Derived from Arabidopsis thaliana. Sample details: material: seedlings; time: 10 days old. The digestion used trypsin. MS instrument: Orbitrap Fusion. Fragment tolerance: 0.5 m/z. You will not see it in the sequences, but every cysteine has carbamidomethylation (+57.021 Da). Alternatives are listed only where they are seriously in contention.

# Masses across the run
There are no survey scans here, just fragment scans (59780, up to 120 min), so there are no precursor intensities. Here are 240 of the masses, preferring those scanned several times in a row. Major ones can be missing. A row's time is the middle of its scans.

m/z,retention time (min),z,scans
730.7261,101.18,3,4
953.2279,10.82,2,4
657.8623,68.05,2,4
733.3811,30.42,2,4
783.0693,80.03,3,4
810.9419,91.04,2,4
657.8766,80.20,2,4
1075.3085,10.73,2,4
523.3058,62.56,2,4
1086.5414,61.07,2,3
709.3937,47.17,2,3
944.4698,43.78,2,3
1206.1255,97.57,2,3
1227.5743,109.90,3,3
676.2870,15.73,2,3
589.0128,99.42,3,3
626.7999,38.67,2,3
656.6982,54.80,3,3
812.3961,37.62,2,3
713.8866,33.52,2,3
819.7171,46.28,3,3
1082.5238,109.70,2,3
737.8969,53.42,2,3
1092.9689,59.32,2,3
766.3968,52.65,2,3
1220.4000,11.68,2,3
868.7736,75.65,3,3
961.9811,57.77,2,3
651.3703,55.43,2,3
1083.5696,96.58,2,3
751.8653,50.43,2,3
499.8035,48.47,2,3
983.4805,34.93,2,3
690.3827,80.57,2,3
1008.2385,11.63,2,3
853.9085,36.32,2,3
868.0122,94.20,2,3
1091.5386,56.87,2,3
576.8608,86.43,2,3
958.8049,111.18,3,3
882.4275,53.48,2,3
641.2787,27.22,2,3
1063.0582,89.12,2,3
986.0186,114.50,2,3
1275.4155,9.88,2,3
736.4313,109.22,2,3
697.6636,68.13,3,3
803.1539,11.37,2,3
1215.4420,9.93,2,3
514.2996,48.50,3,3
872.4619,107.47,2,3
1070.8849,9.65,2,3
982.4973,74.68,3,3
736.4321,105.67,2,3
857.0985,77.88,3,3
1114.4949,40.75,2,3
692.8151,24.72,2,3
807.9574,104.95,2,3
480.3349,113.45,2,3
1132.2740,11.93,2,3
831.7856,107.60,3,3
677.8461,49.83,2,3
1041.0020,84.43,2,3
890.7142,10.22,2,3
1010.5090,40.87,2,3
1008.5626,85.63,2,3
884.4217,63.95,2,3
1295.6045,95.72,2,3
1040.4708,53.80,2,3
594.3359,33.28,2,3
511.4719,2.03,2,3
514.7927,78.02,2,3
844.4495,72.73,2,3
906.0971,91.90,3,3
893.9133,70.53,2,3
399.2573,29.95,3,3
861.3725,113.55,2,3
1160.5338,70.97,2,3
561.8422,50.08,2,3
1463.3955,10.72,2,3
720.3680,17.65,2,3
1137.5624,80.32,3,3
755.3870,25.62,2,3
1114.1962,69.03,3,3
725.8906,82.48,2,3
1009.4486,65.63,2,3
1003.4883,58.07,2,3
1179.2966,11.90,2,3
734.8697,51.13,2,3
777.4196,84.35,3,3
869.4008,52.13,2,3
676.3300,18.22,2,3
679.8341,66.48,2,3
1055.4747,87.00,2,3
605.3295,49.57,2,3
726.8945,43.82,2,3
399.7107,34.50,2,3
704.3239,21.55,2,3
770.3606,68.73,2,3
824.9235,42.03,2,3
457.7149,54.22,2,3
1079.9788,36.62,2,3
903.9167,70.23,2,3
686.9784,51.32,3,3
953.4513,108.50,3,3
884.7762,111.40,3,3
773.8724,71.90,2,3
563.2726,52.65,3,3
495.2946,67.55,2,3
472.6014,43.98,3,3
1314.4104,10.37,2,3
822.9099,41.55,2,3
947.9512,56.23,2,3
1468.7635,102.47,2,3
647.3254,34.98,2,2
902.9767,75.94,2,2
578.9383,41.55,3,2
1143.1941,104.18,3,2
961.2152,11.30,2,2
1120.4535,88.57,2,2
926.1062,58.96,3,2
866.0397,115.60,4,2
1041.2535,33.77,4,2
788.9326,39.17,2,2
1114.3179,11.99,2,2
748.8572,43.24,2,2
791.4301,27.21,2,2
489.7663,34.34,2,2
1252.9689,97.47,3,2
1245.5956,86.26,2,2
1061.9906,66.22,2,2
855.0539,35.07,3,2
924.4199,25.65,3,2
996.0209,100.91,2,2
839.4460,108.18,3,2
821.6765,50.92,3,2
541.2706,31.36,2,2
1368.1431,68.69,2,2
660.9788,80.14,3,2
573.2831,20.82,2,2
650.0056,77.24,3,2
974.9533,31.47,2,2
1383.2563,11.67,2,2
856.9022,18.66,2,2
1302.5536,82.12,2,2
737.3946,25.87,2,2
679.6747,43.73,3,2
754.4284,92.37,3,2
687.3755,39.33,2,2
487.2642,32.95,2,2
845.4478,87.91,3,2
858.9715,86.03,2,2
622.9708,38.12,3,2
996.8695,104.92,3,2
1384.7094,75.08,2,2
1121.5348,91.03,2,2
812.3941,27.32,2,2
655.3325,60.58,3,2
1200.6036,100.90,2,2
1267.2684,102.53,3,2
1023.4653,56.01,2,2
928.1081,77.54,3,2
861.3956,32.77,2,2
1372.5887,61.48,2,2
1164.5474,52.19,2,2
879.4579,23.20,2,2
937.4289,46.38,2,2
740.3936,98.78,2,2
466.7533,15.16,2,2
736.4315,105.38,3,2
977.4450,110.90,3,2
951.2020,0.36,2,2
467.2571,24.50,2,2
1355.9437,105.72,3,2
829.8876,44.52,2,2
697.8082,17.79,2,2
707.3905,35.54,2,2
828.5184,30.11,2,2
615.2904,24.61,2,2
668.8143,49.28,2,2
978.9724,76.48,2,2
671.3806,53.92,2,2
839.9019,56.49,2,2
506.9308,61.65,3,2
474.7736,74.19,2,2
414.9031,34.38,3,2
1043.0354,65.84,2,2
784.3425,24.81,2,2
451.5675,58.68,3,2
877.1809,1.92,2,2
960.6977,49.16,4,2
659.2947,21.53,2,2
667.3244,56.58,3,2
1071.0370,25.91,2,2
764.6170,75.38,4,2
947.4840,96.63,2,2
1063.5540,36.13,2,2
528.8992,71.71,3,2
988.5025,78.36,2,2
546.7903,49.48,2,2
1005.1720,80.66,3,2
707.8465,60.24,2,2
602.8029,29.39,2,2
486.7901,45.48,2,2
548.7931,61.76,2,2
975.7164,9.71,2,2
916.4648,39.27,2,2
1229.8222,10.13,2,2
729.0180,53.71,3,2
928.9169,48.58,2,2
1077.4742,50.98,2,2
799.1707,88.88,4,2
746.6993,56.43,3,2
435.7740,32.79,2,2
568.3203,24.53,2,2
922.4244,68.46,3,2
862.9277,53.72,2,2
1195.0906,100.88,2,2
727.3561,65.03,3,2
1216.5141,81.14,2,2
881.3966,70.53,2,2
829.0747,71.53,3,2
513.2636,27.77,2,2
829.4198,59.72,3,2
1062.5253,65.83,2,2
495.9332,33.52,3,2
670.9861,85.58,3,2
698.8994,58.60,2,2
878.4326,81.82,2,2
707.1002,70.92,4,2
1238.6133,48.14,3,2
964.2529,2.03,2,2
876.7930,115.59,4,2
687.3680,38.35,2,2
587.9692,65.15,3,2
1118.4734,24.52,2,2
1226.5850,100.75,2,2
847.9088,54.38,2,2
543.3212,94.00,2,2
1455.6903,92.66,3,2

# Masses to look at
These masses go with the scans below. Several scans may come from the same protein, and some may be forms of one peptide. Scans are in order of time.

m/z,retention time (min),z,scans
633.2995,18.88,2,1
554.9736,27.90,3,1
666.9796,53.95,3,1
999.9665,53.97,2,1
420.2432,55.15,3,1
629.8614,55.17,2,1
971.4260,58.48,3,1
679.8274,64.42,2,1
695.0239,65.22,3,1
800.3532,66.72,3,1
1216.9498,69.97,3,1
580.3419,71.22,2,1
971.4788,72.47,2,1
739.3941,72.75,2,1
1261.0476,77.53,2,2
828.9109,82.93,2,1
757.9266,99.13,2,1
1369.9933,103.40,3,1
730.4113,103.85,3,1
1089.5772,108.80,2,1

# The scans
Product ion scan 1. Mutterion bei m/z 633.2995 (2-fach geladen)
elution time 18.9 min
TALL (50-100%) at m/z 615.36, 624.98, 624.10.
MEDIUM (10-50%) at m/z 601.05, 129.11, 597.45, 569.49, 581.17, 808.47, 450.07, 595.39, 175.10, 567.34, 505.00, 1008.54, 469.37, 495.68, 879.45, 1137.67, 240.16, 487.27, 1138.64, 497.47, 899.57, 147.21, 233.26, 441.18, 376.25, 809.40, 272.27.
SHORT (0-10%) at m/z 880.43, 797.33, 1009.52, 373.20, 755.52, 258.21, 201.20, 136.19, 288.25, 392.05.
Best hit: KEEAHSDFFR - 0.99
Source protein: Isoamylase 1, chloroplastic (ISA1, O04196)
What each peak is:
y1 175.10
b2-H2O 240.16
b2 258.21
y3 469.37
y8++ 505.00
y4-NH3 or a5 567.34
y9++ 569.49
b5 595.39
precursor-H2O++ 624.10
b7 797.33
y6 808.47
y6 isotope 809.40
y7 879.45
y7 isotope 880.43
y8 1008.54
y8 isotope 1009.52
y9 1137.67
y9 isotope 1138.64

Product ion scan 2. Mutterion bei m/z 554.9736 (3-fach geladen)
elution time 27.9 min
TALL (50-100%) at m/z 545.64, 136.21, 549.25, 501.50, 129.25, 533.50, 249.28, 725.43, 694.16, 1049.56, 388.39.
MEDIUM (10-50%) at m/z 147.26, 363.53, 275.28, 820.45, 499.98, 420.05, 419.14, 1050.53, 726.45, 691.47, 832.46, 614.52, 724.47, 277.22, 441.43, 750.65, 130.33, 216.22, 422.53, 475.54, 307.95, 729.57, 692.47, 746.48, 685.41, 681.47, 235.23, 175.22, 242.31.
Best hit: YIREEENDLLIKK - 0.99
Source protein: Cytochrome P450 71B7 (CYP71B7, Q96514)
What each peak is:
Y immonium 136.21
y1 147.26
a2 249.28
y2 275.28
b2 277.22
y5++ 307.95
y3 388.39
y7++ 422.53
y4 501.50
precursor-H2O+++ 549.25
y5 614.52
b5 691.47
y11++ 694.16
y6 729.57
y12++ 750.65
b6 820.45
b8 1049.56
b8 isotope 1050.53

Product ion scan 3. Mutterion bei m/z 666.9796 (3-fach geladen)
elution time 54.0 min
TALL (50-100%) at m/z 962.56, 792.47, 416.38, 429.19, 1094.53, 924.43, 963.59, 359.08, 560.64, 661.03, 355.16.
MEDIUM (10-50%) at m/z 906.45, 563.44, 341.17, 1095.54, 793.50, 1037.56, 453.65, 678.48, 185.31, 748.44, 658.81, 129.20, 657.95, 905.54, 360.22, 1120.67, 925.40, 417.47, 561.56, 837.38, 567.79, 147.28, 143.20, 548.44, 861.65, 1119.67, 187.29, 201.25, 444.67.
Best hit: FRDECESLGLNDFPTAK - 0.99
Source protein: Isoamylase 1, chloroplastic (ISA1, O04196)
What each peak is:
y1-H2O 129.20
y1 147.28
y2-NH3 or b3-H2O++ 201.25
y4 416.38
y4 isotope 417.47
y8++ 453.65
y5 563.44
precursor-H2O+++ 661.03
y6 678.48
y7 792.47
y7 isotope 793.50
b6 837.38
y8 905.54
b7-H2O 906.45
b7 924.43
b7 isotope 925.40
y9 962.56
y9 isotope 963.59
b8 1037.56
b9 1094.53
b9 isotope 1095.54

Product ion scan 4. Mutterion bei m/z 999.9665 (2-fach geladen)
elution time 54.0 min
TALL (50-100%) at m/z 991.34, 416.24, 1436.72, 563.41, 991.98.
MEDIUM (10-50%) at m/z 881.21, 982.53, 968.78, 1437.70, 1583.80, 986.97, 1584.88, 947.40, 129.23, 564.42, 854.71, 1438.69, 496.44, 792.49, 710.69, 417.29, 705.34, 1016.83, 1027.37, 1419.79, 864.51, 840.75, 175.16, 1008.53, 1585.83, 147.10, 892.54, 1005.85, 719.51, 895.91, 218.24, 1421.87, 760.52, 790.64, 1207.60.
Same neutral mass as scan 3, in a different charge state and at about the same time. Recurring here: scan 3's y1, y4, y5 and y7.
Best hit: FRDECESLGLNDFPTAK - 0.90
Source protein: Isoamylase 1, chloroplastic (ISA1, O04196)
What each peak is:
y1-H2O 129.23
y1 147.10
y2 218.24
y4 416.24
y4 isotope 417.29
y5 563.41
y5 isotope 564.42
y7 792.49
precursor-H2O++ 991.34
b10 1207.60
b12 1436.72
b12 isotope 1437.70
b13 1583.80
b13 isotope 1584.88

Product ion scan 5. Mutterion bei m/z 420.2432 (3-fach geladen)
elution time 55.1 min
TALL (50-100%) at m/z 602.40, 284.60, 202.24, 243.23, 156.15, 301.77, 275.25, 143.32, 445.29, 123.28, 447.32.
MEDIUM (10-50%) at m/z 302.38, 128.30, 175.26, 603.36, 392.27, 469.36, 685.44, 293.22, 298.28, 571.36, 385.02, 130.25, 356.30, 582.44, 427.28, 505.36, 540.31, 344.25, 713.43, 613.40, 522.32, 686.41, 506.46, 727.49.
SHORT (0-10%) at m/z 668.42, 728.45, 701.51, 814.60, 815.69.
Best hit: TTLELVPLVHH - 0.99
Source protein: Cytochrome P450 71B7 (CYP71B7, Q96514)
What each peak is:
y1 156.15
a2 175.26
y2 293.22
b3-H2O 298.28
y5++ 301.77
y3 392.27
b4-H2O 427.28
b4 445.29
y4 505.36
b5-H2O 540.31
y5 602.40
y5 isotope 603.36
y6 701.51
y7 814.60

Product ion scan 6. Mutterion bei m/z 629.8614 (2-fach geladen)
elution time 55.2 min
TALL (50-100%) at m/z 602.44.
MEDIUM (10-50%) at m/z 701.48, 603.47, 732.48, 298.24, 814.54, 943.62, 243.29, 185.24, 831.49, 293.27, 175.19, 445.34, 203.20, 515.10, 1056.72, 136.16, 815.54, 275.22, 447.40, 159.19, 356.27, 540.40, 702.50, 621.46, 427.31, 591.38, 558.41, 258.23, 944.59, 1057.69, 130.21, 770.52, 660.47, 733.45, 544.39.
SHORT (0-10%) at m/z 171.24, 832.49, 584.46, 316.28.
Same neutral mass as scan 5, in a different charge state and at about the same time. Recurring here: that scan's b4, y2, y5, y6 and y7.
Best hit: TTLELVPLVHH - 0.99
Source protein: Cytochrome P450 71B7 (CYP71B7, Q96514)
What each peak is:
a2 175.19
b2-H2O 185.24
b2 203.20
y2-H2O 275.22
y2 293.27
b3-H2O 298.24
b3 316.28
b4-H2O 427.31
b4 445.34
b5-H2O 540.40
b5 558.41
y5-H2O 584.46
y5 602.44
y5 isotope 603.47
y6 701.48
y6 isotope 702.50
y7 814.54
y7 isotope 815.54
y8 943.62
y8 isotope 944.59
y9 1056.72
y9 isotope 1057.69

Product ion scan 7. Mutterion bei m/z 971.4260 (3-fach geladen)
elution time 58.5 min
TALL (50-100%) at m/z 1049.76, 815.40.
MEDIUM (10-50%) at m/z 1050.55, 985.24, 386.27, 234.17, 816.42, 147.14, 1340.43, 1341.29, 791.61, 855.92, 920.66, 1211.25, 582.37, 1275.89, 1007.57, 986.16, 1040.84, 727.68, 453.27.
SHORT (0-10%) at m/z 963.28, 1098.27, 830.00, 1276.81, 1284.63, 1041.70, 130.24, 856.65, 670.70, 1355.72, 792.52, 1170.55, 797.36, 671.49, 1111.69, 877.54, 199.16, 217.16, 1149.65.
Best hit: GFWAHDNRENLLQEEEEPPEEESQ - 0.99
Source protein: Probable serine/threonine-protein phosphatase 2A regulatory subunit B'' subunit TON2 (TON2, Q9FEE2)
What each peak is:
y1-NH3 130.24
y1 147.14
y2-NH3 217.16
y2 234.17
b11++ 670.70
b12++ 727.68
b13++ 791.61
y7-H2O 797.36
y7 815.40
y7 isotope 816.42
b14++ 855.92
b15++ 920.66
b16++ 985.24
b17++ 1049.76
b18++ 1098.27
b20++ 1211.25
b21++ 1275.89
b22++ 1340.43

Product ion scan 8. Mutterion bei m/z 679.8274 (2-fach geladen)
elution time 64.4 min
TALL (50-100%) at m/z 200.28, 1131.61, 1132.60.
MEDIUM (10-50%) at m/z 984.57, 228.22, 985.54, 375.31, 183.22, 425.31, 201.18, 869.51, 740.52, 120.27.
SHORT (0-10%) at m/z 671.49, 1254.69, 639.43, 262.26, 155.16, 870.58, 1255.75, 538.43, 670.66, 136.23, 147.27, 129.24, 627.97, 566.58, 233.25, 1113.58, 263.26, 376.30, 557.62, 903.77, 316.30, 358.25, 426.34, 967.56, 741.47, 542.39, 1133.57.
Best hit: NLFDETTLYDK - 0.99
Source protein: Light-harvesting complex-like protein 3 isotype 1, chloroplastic (LIL3.1, Q9SYX1)
What each peak is:
F immonium 120.27
y1-H2O 129.24
Y immonium 136.23
y1 147.27
a2 200.28
b2 228.22
y2 262.26
b3-NH3 358.25
b3 375.31
b3 isotope 376.30
y3 425.31
y3 isotope 426.34
y4 538.43
y9++ 566.58
y5 639.43
y6 740.52
y6 isotope 741.47
y7 869.51
y7 isotope 870.58
y8-NH3 967.56
y8 984.57
y8 isotope 985.54
y9-H2O 1113.58
y9 1131.61
y9 isotope 1132.60

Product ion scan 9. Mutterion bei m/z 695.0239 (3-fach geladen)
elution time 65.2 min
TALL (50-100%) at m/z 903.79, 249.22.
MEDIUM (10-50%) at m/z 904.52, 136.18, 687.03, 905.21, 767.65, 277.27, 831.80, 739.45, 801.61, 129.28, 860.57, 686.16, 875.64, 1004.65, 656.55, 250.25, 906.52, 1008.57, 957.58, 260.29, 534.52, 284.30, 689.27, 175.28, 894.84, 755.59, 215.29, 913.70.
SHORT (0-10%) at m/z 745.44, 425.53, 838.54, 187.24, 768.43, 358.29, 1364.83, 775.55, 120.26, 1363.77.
Best hit: YIGSGAGLGSEALMELETKR with an M+1 precursor - 0.90
Source protein: Probable serine/threonine-protein phosphatase 2A regulatory subunit B'' subunit TON2 (TON2, Q9FEE2)
What each peak is:
Y immonium 136.18
y1 175.28
a2 249.22
b2 277.27
y14++ 767.65
y6 or b16++ 775.55
y16++ 831.80
y18++ 903.79
y7 906.52
y12 1363.77
y12 isotope 1364.83

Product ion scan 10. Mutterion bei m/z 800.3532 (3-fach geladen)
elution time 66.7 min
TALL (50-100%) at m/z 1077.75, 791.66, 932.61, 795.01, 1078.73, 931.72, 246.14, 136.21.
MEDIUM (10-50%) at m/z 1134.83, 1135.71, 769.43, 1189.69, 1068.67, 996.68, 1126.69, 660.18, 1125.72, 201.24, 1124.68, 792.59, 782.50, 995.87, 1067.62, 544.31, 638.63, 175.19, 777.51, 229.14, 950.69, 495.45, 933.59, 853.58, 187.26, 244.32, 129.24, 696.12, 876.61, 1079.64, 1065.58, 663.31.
Best hit: MNYEDFCHIASVCTEQIGPK - 0.90
Source protein: Probable serine/threonine-protein phosphatase 2A regulatory subunit B'' subunit TON2 (TON2, Q9FEE2)
What each peak is:
y1-H2O 129.24
Y immonium 136.21
b2-NH3 229.14
y2 244.32
b2 246.14
y16++ 931.72
y8 932.61
y8 isotope 933.59
y17++ 995.87
y18++ 1077.75
y19++ 1134.83
y11 1189.69

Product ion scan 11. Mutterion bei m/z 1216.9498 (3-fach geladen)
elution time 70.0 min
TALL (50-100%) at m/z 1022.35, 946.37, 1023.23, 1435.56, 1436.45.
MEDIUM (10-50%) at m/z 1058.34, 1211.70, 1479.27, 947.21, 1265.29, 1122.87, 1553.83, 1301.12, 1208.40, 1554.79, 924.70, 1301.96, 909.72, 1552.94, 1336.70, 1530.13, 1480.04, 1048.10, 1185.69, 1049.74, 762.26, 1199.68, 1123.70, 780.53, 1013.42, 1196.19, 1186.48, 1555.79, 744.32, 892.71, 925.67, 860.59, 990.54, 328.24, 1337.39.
Best hit: ASSDSGSTSPTAAVSVEAPEPVEVIVKEPPQSTPAVK - 0.90
Source protein: Light-harvesting complex-like protein 3 isotype 1, chloroplastic (LIL3.1, Q9SYX1)
What each peak is:
b9-H2O 762.26
b9 780.53
y17++ 909.72
y9 924.70
y9 isotope 925.67
y19++ 1022.35
y20++ 1058.34
y21++ 1122.87
y24++ 1265.29
y25++ 1301.12
y26++ 1336.70
y28++ 1435.56
y29++ 1479.27

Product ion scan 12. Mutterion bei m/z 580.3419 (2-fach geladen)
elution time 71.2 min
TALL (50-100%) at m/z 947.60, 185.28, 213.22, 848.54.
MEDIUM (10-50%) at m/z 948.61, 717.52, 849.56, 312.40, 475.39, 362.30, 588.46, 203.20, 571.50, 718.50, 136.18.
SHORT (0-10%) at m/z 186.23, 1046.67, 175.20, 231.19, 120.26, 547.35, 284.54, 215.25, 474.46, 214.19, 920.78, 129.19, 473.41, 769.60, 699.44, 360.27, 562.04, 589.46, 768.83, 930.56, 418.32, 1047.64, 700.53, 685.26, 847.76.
Best hit: LVVMELLNTK - 0.99
Source protein: Cytochrome P450 71B7 (CYP71B7, Q96514)
What each peak is:
y1-H2O 129.19
a2 185.28
b2 213.22
y2-NH3 231.19
b3 312.40
y3 362.30
y8++ 474.46
y4 475.39
precursor-H2O++ 571.50
y5 588.46
y5 isotope 589.46
y6-H2O 699.44
y6 717.52
y6 isotope 718.50
y7 848.54
y7 isotope 849.56
y8-NH3 930.56
y8 947.60
y8 isotope 948.61
y9 1046.67
y9 isotope 1047.64

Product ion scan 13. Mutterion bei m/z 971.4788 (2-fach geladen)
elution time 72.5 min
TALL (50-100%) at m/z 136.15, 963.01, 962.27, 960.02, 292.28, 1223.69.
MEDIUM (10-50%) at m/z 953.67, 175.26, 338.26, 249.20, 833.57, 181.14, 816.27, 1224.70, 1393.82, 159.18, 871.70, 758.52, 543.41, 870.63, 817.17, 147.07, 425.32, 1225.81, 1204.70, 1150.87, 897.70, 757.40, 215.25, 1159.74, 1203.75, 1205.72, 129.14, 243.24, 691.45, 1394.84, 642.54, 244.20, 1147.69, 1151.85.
Best hit: YIGSGAGLGSEALM[+15.9949]ELETK - 0.60
Source protein: Probable serine/threonine-protein phosphatase 2A regulatory subunit B'' subunit TON2 (TON2, Q9FEE2), if the peptide is right
What each peak is:
y1-H2O 129.14
y1 147.07
a2 249.20
a8 691.45
b9-H2O 758.52
y17++ 833.57
precursor-H2O++ 962.27
y11 1223.69
y11 isotope 1224.70
y13 1393.82
y13 isotope 1394.84

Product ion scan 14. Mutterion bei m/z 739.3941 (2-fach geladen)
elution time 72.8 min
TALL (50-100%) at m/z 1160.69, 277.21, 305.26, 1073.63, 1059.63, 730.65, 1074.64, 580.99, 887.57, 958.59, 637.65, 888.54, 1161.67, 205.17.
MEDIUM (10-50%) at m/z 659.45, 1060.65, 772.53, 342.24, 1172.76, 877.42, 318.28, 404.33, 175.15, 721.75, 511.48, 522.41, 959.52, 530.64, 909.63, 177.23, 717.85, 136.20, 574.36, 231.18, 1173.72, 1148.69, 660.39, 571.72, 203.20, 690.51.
Best hit: GFLTTADIHSLFR - 0.99
Source protein: Probable serine/threonine-protein phosphatase 2A regulatory subunit B'' subunit TON2 (TON2, Q9FEE2)
What each peak is:
y1 175.15
a2 177.23
b2 205.17
b3 318.28
y4 522.41
y9++ 530.64
b6-NH3 574.36
y10++ 580.99
y11++ 637.65
y5 659.45
y5 isotope 660.39
precursor-H2O++ 730.65
y6 772.53
y7 887.57
y8 958.59
y8 isotope 959.52
y9 1059.63
y9 isotope 1060.65
y10 1160.69
y10 isotope 1161.67

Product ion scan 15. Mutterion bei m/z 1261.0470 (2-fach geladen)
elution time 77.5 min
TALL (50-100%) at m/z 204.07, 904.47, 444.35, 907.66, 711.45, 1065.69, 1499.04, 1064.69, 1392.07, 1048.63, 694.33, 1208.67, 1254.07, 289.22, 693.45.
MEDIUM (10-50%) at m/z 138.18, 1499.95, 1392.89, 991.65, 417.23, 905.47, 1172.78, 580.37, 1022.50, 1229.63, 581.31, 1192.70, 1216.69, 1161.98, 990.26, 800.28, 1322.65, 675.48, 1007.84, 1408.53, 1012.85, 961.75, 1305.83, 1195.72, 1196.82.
Best hit: GTDGFSGAFAECLCGSPNLYQGGR - 0.90
Source protein: Isoamylase 1, chloroplastic (ISA1, O04196)
What each peak is:
y3 289.22
y4 417.23
y5 580.37
y6-H2O 675.48
y6 693.45
y8 904.47
y8 isotope 905.47
y9 991.65
b11-H2O or y19++ 1022.50
y10 1048.63
y11 1208.67

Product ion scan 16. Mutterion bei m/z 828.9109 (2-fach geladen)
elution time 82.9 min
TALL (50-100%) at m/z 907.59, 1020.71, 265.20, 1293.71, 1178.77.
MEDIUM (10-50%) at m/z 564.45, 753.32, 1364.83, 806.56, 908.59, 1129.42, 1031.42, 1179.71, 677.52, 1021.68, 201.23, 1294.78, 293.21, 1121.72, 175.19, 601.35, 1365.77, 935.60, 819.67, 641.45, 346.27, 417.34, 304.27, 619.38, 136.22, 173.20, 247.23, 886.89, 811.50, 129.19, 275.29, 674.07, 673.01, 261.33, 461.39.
Best hit: EYADGTLTEIFIER - 0.99
Source protein: Probable serine/threonine-protein phosphatase 2A regulatory subunit B'' subunit TON2 (TON2, Q9FEE2)
What each peak is:
Y immonium 136.22
y1 175.19
a2 265.20
b2-H2O 275.29
b2 293.21
y2 304.27
b3-H2O 346.27
y3 417.34
b4-H2O 461.39
y4 564.45
b6-H2O 619.38
y12-H2O++ 674.07
y5 677.52
y6 806.56
y7 907.59
y7 isotope 908.59
y8 1020.71
y8 isotope 1021.68
y9 1121.72
y10 1178.77
y10 isotope 1179.71
y11 1293.71
y11 isotope 1294.78
y12 1364.83
y12 isotope 1365.77

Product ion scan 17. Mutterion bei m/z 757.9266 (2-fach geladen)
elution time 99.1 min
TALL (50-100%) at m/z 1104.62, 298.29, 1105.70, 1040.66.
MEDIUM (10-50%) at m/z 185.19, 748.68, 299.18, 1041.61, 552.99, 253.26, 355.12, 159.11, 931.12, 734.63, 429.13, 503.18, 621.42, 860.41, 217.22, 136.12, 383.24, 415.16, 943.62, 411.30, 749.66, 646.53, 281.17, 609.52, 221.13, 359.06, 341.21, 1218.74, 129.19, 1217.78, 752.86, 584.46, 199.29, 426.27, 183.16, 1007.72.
Best hit: IAILPFYLYVM[+15.9949]R - 0.99
Source protein: Probable serine/threonine-protein phosphatase 2A regulatory subunit B'' subunit TON2 (TON2, Q9FEE2)
What each peak is:
Y immonium 136.12
b2 185.19
b3-NH3 281.17
b3 298.29
a4 383.24
b4 411.30
y8++ 552.99
y4 584.46
y9++ 609.52
precursor-H2O++ 748.68
y6 860.41
y8 1104.62
y8 isotope 1105.70
y9 1217.78

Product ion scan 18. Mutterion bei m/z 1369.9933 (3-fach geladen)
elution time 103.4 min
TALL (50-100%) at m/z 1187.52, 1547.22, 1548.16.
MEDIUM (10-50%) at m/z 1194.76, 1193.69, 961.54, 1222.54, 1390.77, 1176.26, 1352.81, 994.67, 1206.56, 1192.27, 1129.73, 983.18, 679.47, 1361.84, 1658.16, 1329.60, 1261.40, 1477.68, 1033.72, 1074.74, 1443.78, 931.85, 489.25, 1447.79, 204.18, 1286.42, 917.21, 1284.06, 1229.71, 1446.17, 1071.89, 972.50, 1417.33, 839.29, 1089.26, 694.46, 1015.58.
Best hit: unknown

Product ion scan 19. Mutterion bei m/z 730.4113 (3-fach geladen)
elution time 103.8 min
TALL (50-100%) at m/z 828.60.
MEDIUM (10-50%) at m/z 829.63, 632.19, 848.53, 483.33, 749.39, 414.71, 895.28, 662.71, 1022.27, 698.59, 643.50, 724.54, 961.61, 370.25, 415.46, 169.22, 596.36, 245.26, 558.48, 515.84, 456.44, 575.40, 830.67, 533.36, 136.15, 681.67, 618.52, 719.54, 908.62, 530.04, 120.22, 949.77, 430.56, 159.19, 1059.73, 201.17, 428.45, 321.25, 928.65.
Best hit: FGPVM[+15.9949]LLHFGFVPVVVISSK - 0.90
Source protein: Cytochrome P450 71B7 (CYP71B7, Q96514)
What each peak is:
F immonium 120.22
y3 321.25
y8++ 414.71
b8++ 456.44
b9++ 530.04
y5 533.36
b10++ 558.48
b11++ or y6 632.19
y18+++ 662.71
b12++ or y19+++ 681.67
precursor-H2O+++ 724.54
y8 828.60
y8 isotope 829.63
y16++ 895.28
b19++ 1022.27

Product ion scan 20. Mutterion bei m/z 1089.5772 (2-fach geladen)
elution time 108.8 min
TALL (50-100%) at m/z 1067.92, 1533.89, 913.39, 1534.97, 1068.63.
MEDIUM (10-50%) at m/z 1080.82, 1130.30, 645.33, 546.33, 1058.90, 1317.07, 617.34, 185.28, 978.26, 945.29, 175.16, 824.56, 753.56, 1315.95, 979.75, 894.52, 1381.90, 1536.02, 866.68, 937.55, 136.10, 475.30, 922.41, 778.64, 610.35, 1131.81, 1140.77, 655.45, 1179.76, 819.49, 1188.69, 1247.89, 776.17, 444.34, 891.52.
Best hit: APVYDVPSAVEILLTGSYQR - 0.90
Source protein: Mediator of RNA polymerase II transcription subunit 14 (MED14, Q9SR02)
What each peak is:
Y immonium 136.10
y1 175.16
b5 546.33
y5 610.35
a6 617.34
b6 645.33
y7 824.56
y8 937.55
precursor-H2O++ 1080.82
y10 1179.76
y14 1533.89
y14 isotope 1534.97

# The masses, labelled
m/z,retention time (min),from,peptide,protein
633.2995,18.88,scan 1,KEEAHSDFFR,ISA1
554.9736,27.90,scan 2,YIREEENDLLIKK,CYP71B7
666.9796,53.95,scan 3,FRDECESLGLNDFPTAK,ISA1
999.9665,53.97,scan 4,FRDECESLGLNDFPTAK,ISA1
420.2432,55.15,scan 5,TTLELVPLVHH,CYP71B7
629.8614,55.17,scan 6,TTLELVPLVHH,CYP71B7
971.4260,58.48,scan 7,GFWAHDNRENLLQEEEEPPEEESQ,TON2
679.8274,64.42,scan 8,NLFDETTLYDK,LIL3.1
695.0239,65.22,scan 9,YIGSGAGLGSEALMELETKR with an M+1 precursor,TON2
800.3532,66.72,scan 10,MNYEDFCHIASVCTEQIGPK,TON2
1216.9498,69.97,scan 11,ASSDSGSTSPTAAVSVEAPEPVEVIVKEPPQSTPAVK,LIL3.1
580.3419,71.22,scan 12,LVVMELLNTK,CYP71B7
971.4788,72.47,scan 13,YIGSGAGLGSEALM[+15.9949]ELETK (uncertain),"TON2, if the peptide is right"
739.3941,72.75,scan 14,GFLTTADIHSLFR,TON2
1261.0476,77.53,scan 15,GTDGFSGAFAECLCGSPNLYQGGR,ISA1
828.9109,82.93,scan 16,EYADGTLTEIFIER,TON2
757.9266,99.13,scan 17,IAILPFYLYVM[+15.9949]R,TON2
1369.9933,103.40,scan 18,no label,-
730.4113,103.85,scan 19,FGPVM[+15.9949]LLHFGFVPVVVISSK,CYP71B7
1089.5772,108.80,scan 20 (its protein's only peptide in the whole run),APVYDVPSAVEILLTGSYQR,MED14 (rests on one peptide)

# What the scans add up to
- Scans 1, 3, 4 and 15: 3 peptides of Isoamylase 1, chloroplastic (ISA1, O04196). These scans cover residues 502-525, 638-647 and 655-671 of its 783 residues.
- Scans 2, 5, 6, 12 and 19: 4 peptides of Cytochrome P450 71B7 (CYP71B7, Q96514). These scans cover residues 63-82, 130-139, 146-158 and 494-504 of its 504 residues.
- Scans 7, 9, 10, 14, 16 and 17: 6 peptides of Probable serine/threonine-protein phosphatase 2A regulatory subunit B'' subunit TON2 (TON2, Q9FEE2). These scans cover residues 34-53, 133-152, 173-184, 321-334, 387-399 and 457-480 of its 480 residues. Scan 13 may belong here too.
- Scans 8 and 11: 2 peptides of Light-harvesting complex-like protein 3 isotype 1, chloroplastic (LIL3.1, Q9SYX1). These scans cover residues 40-76 and 233-243 of its 262 residues.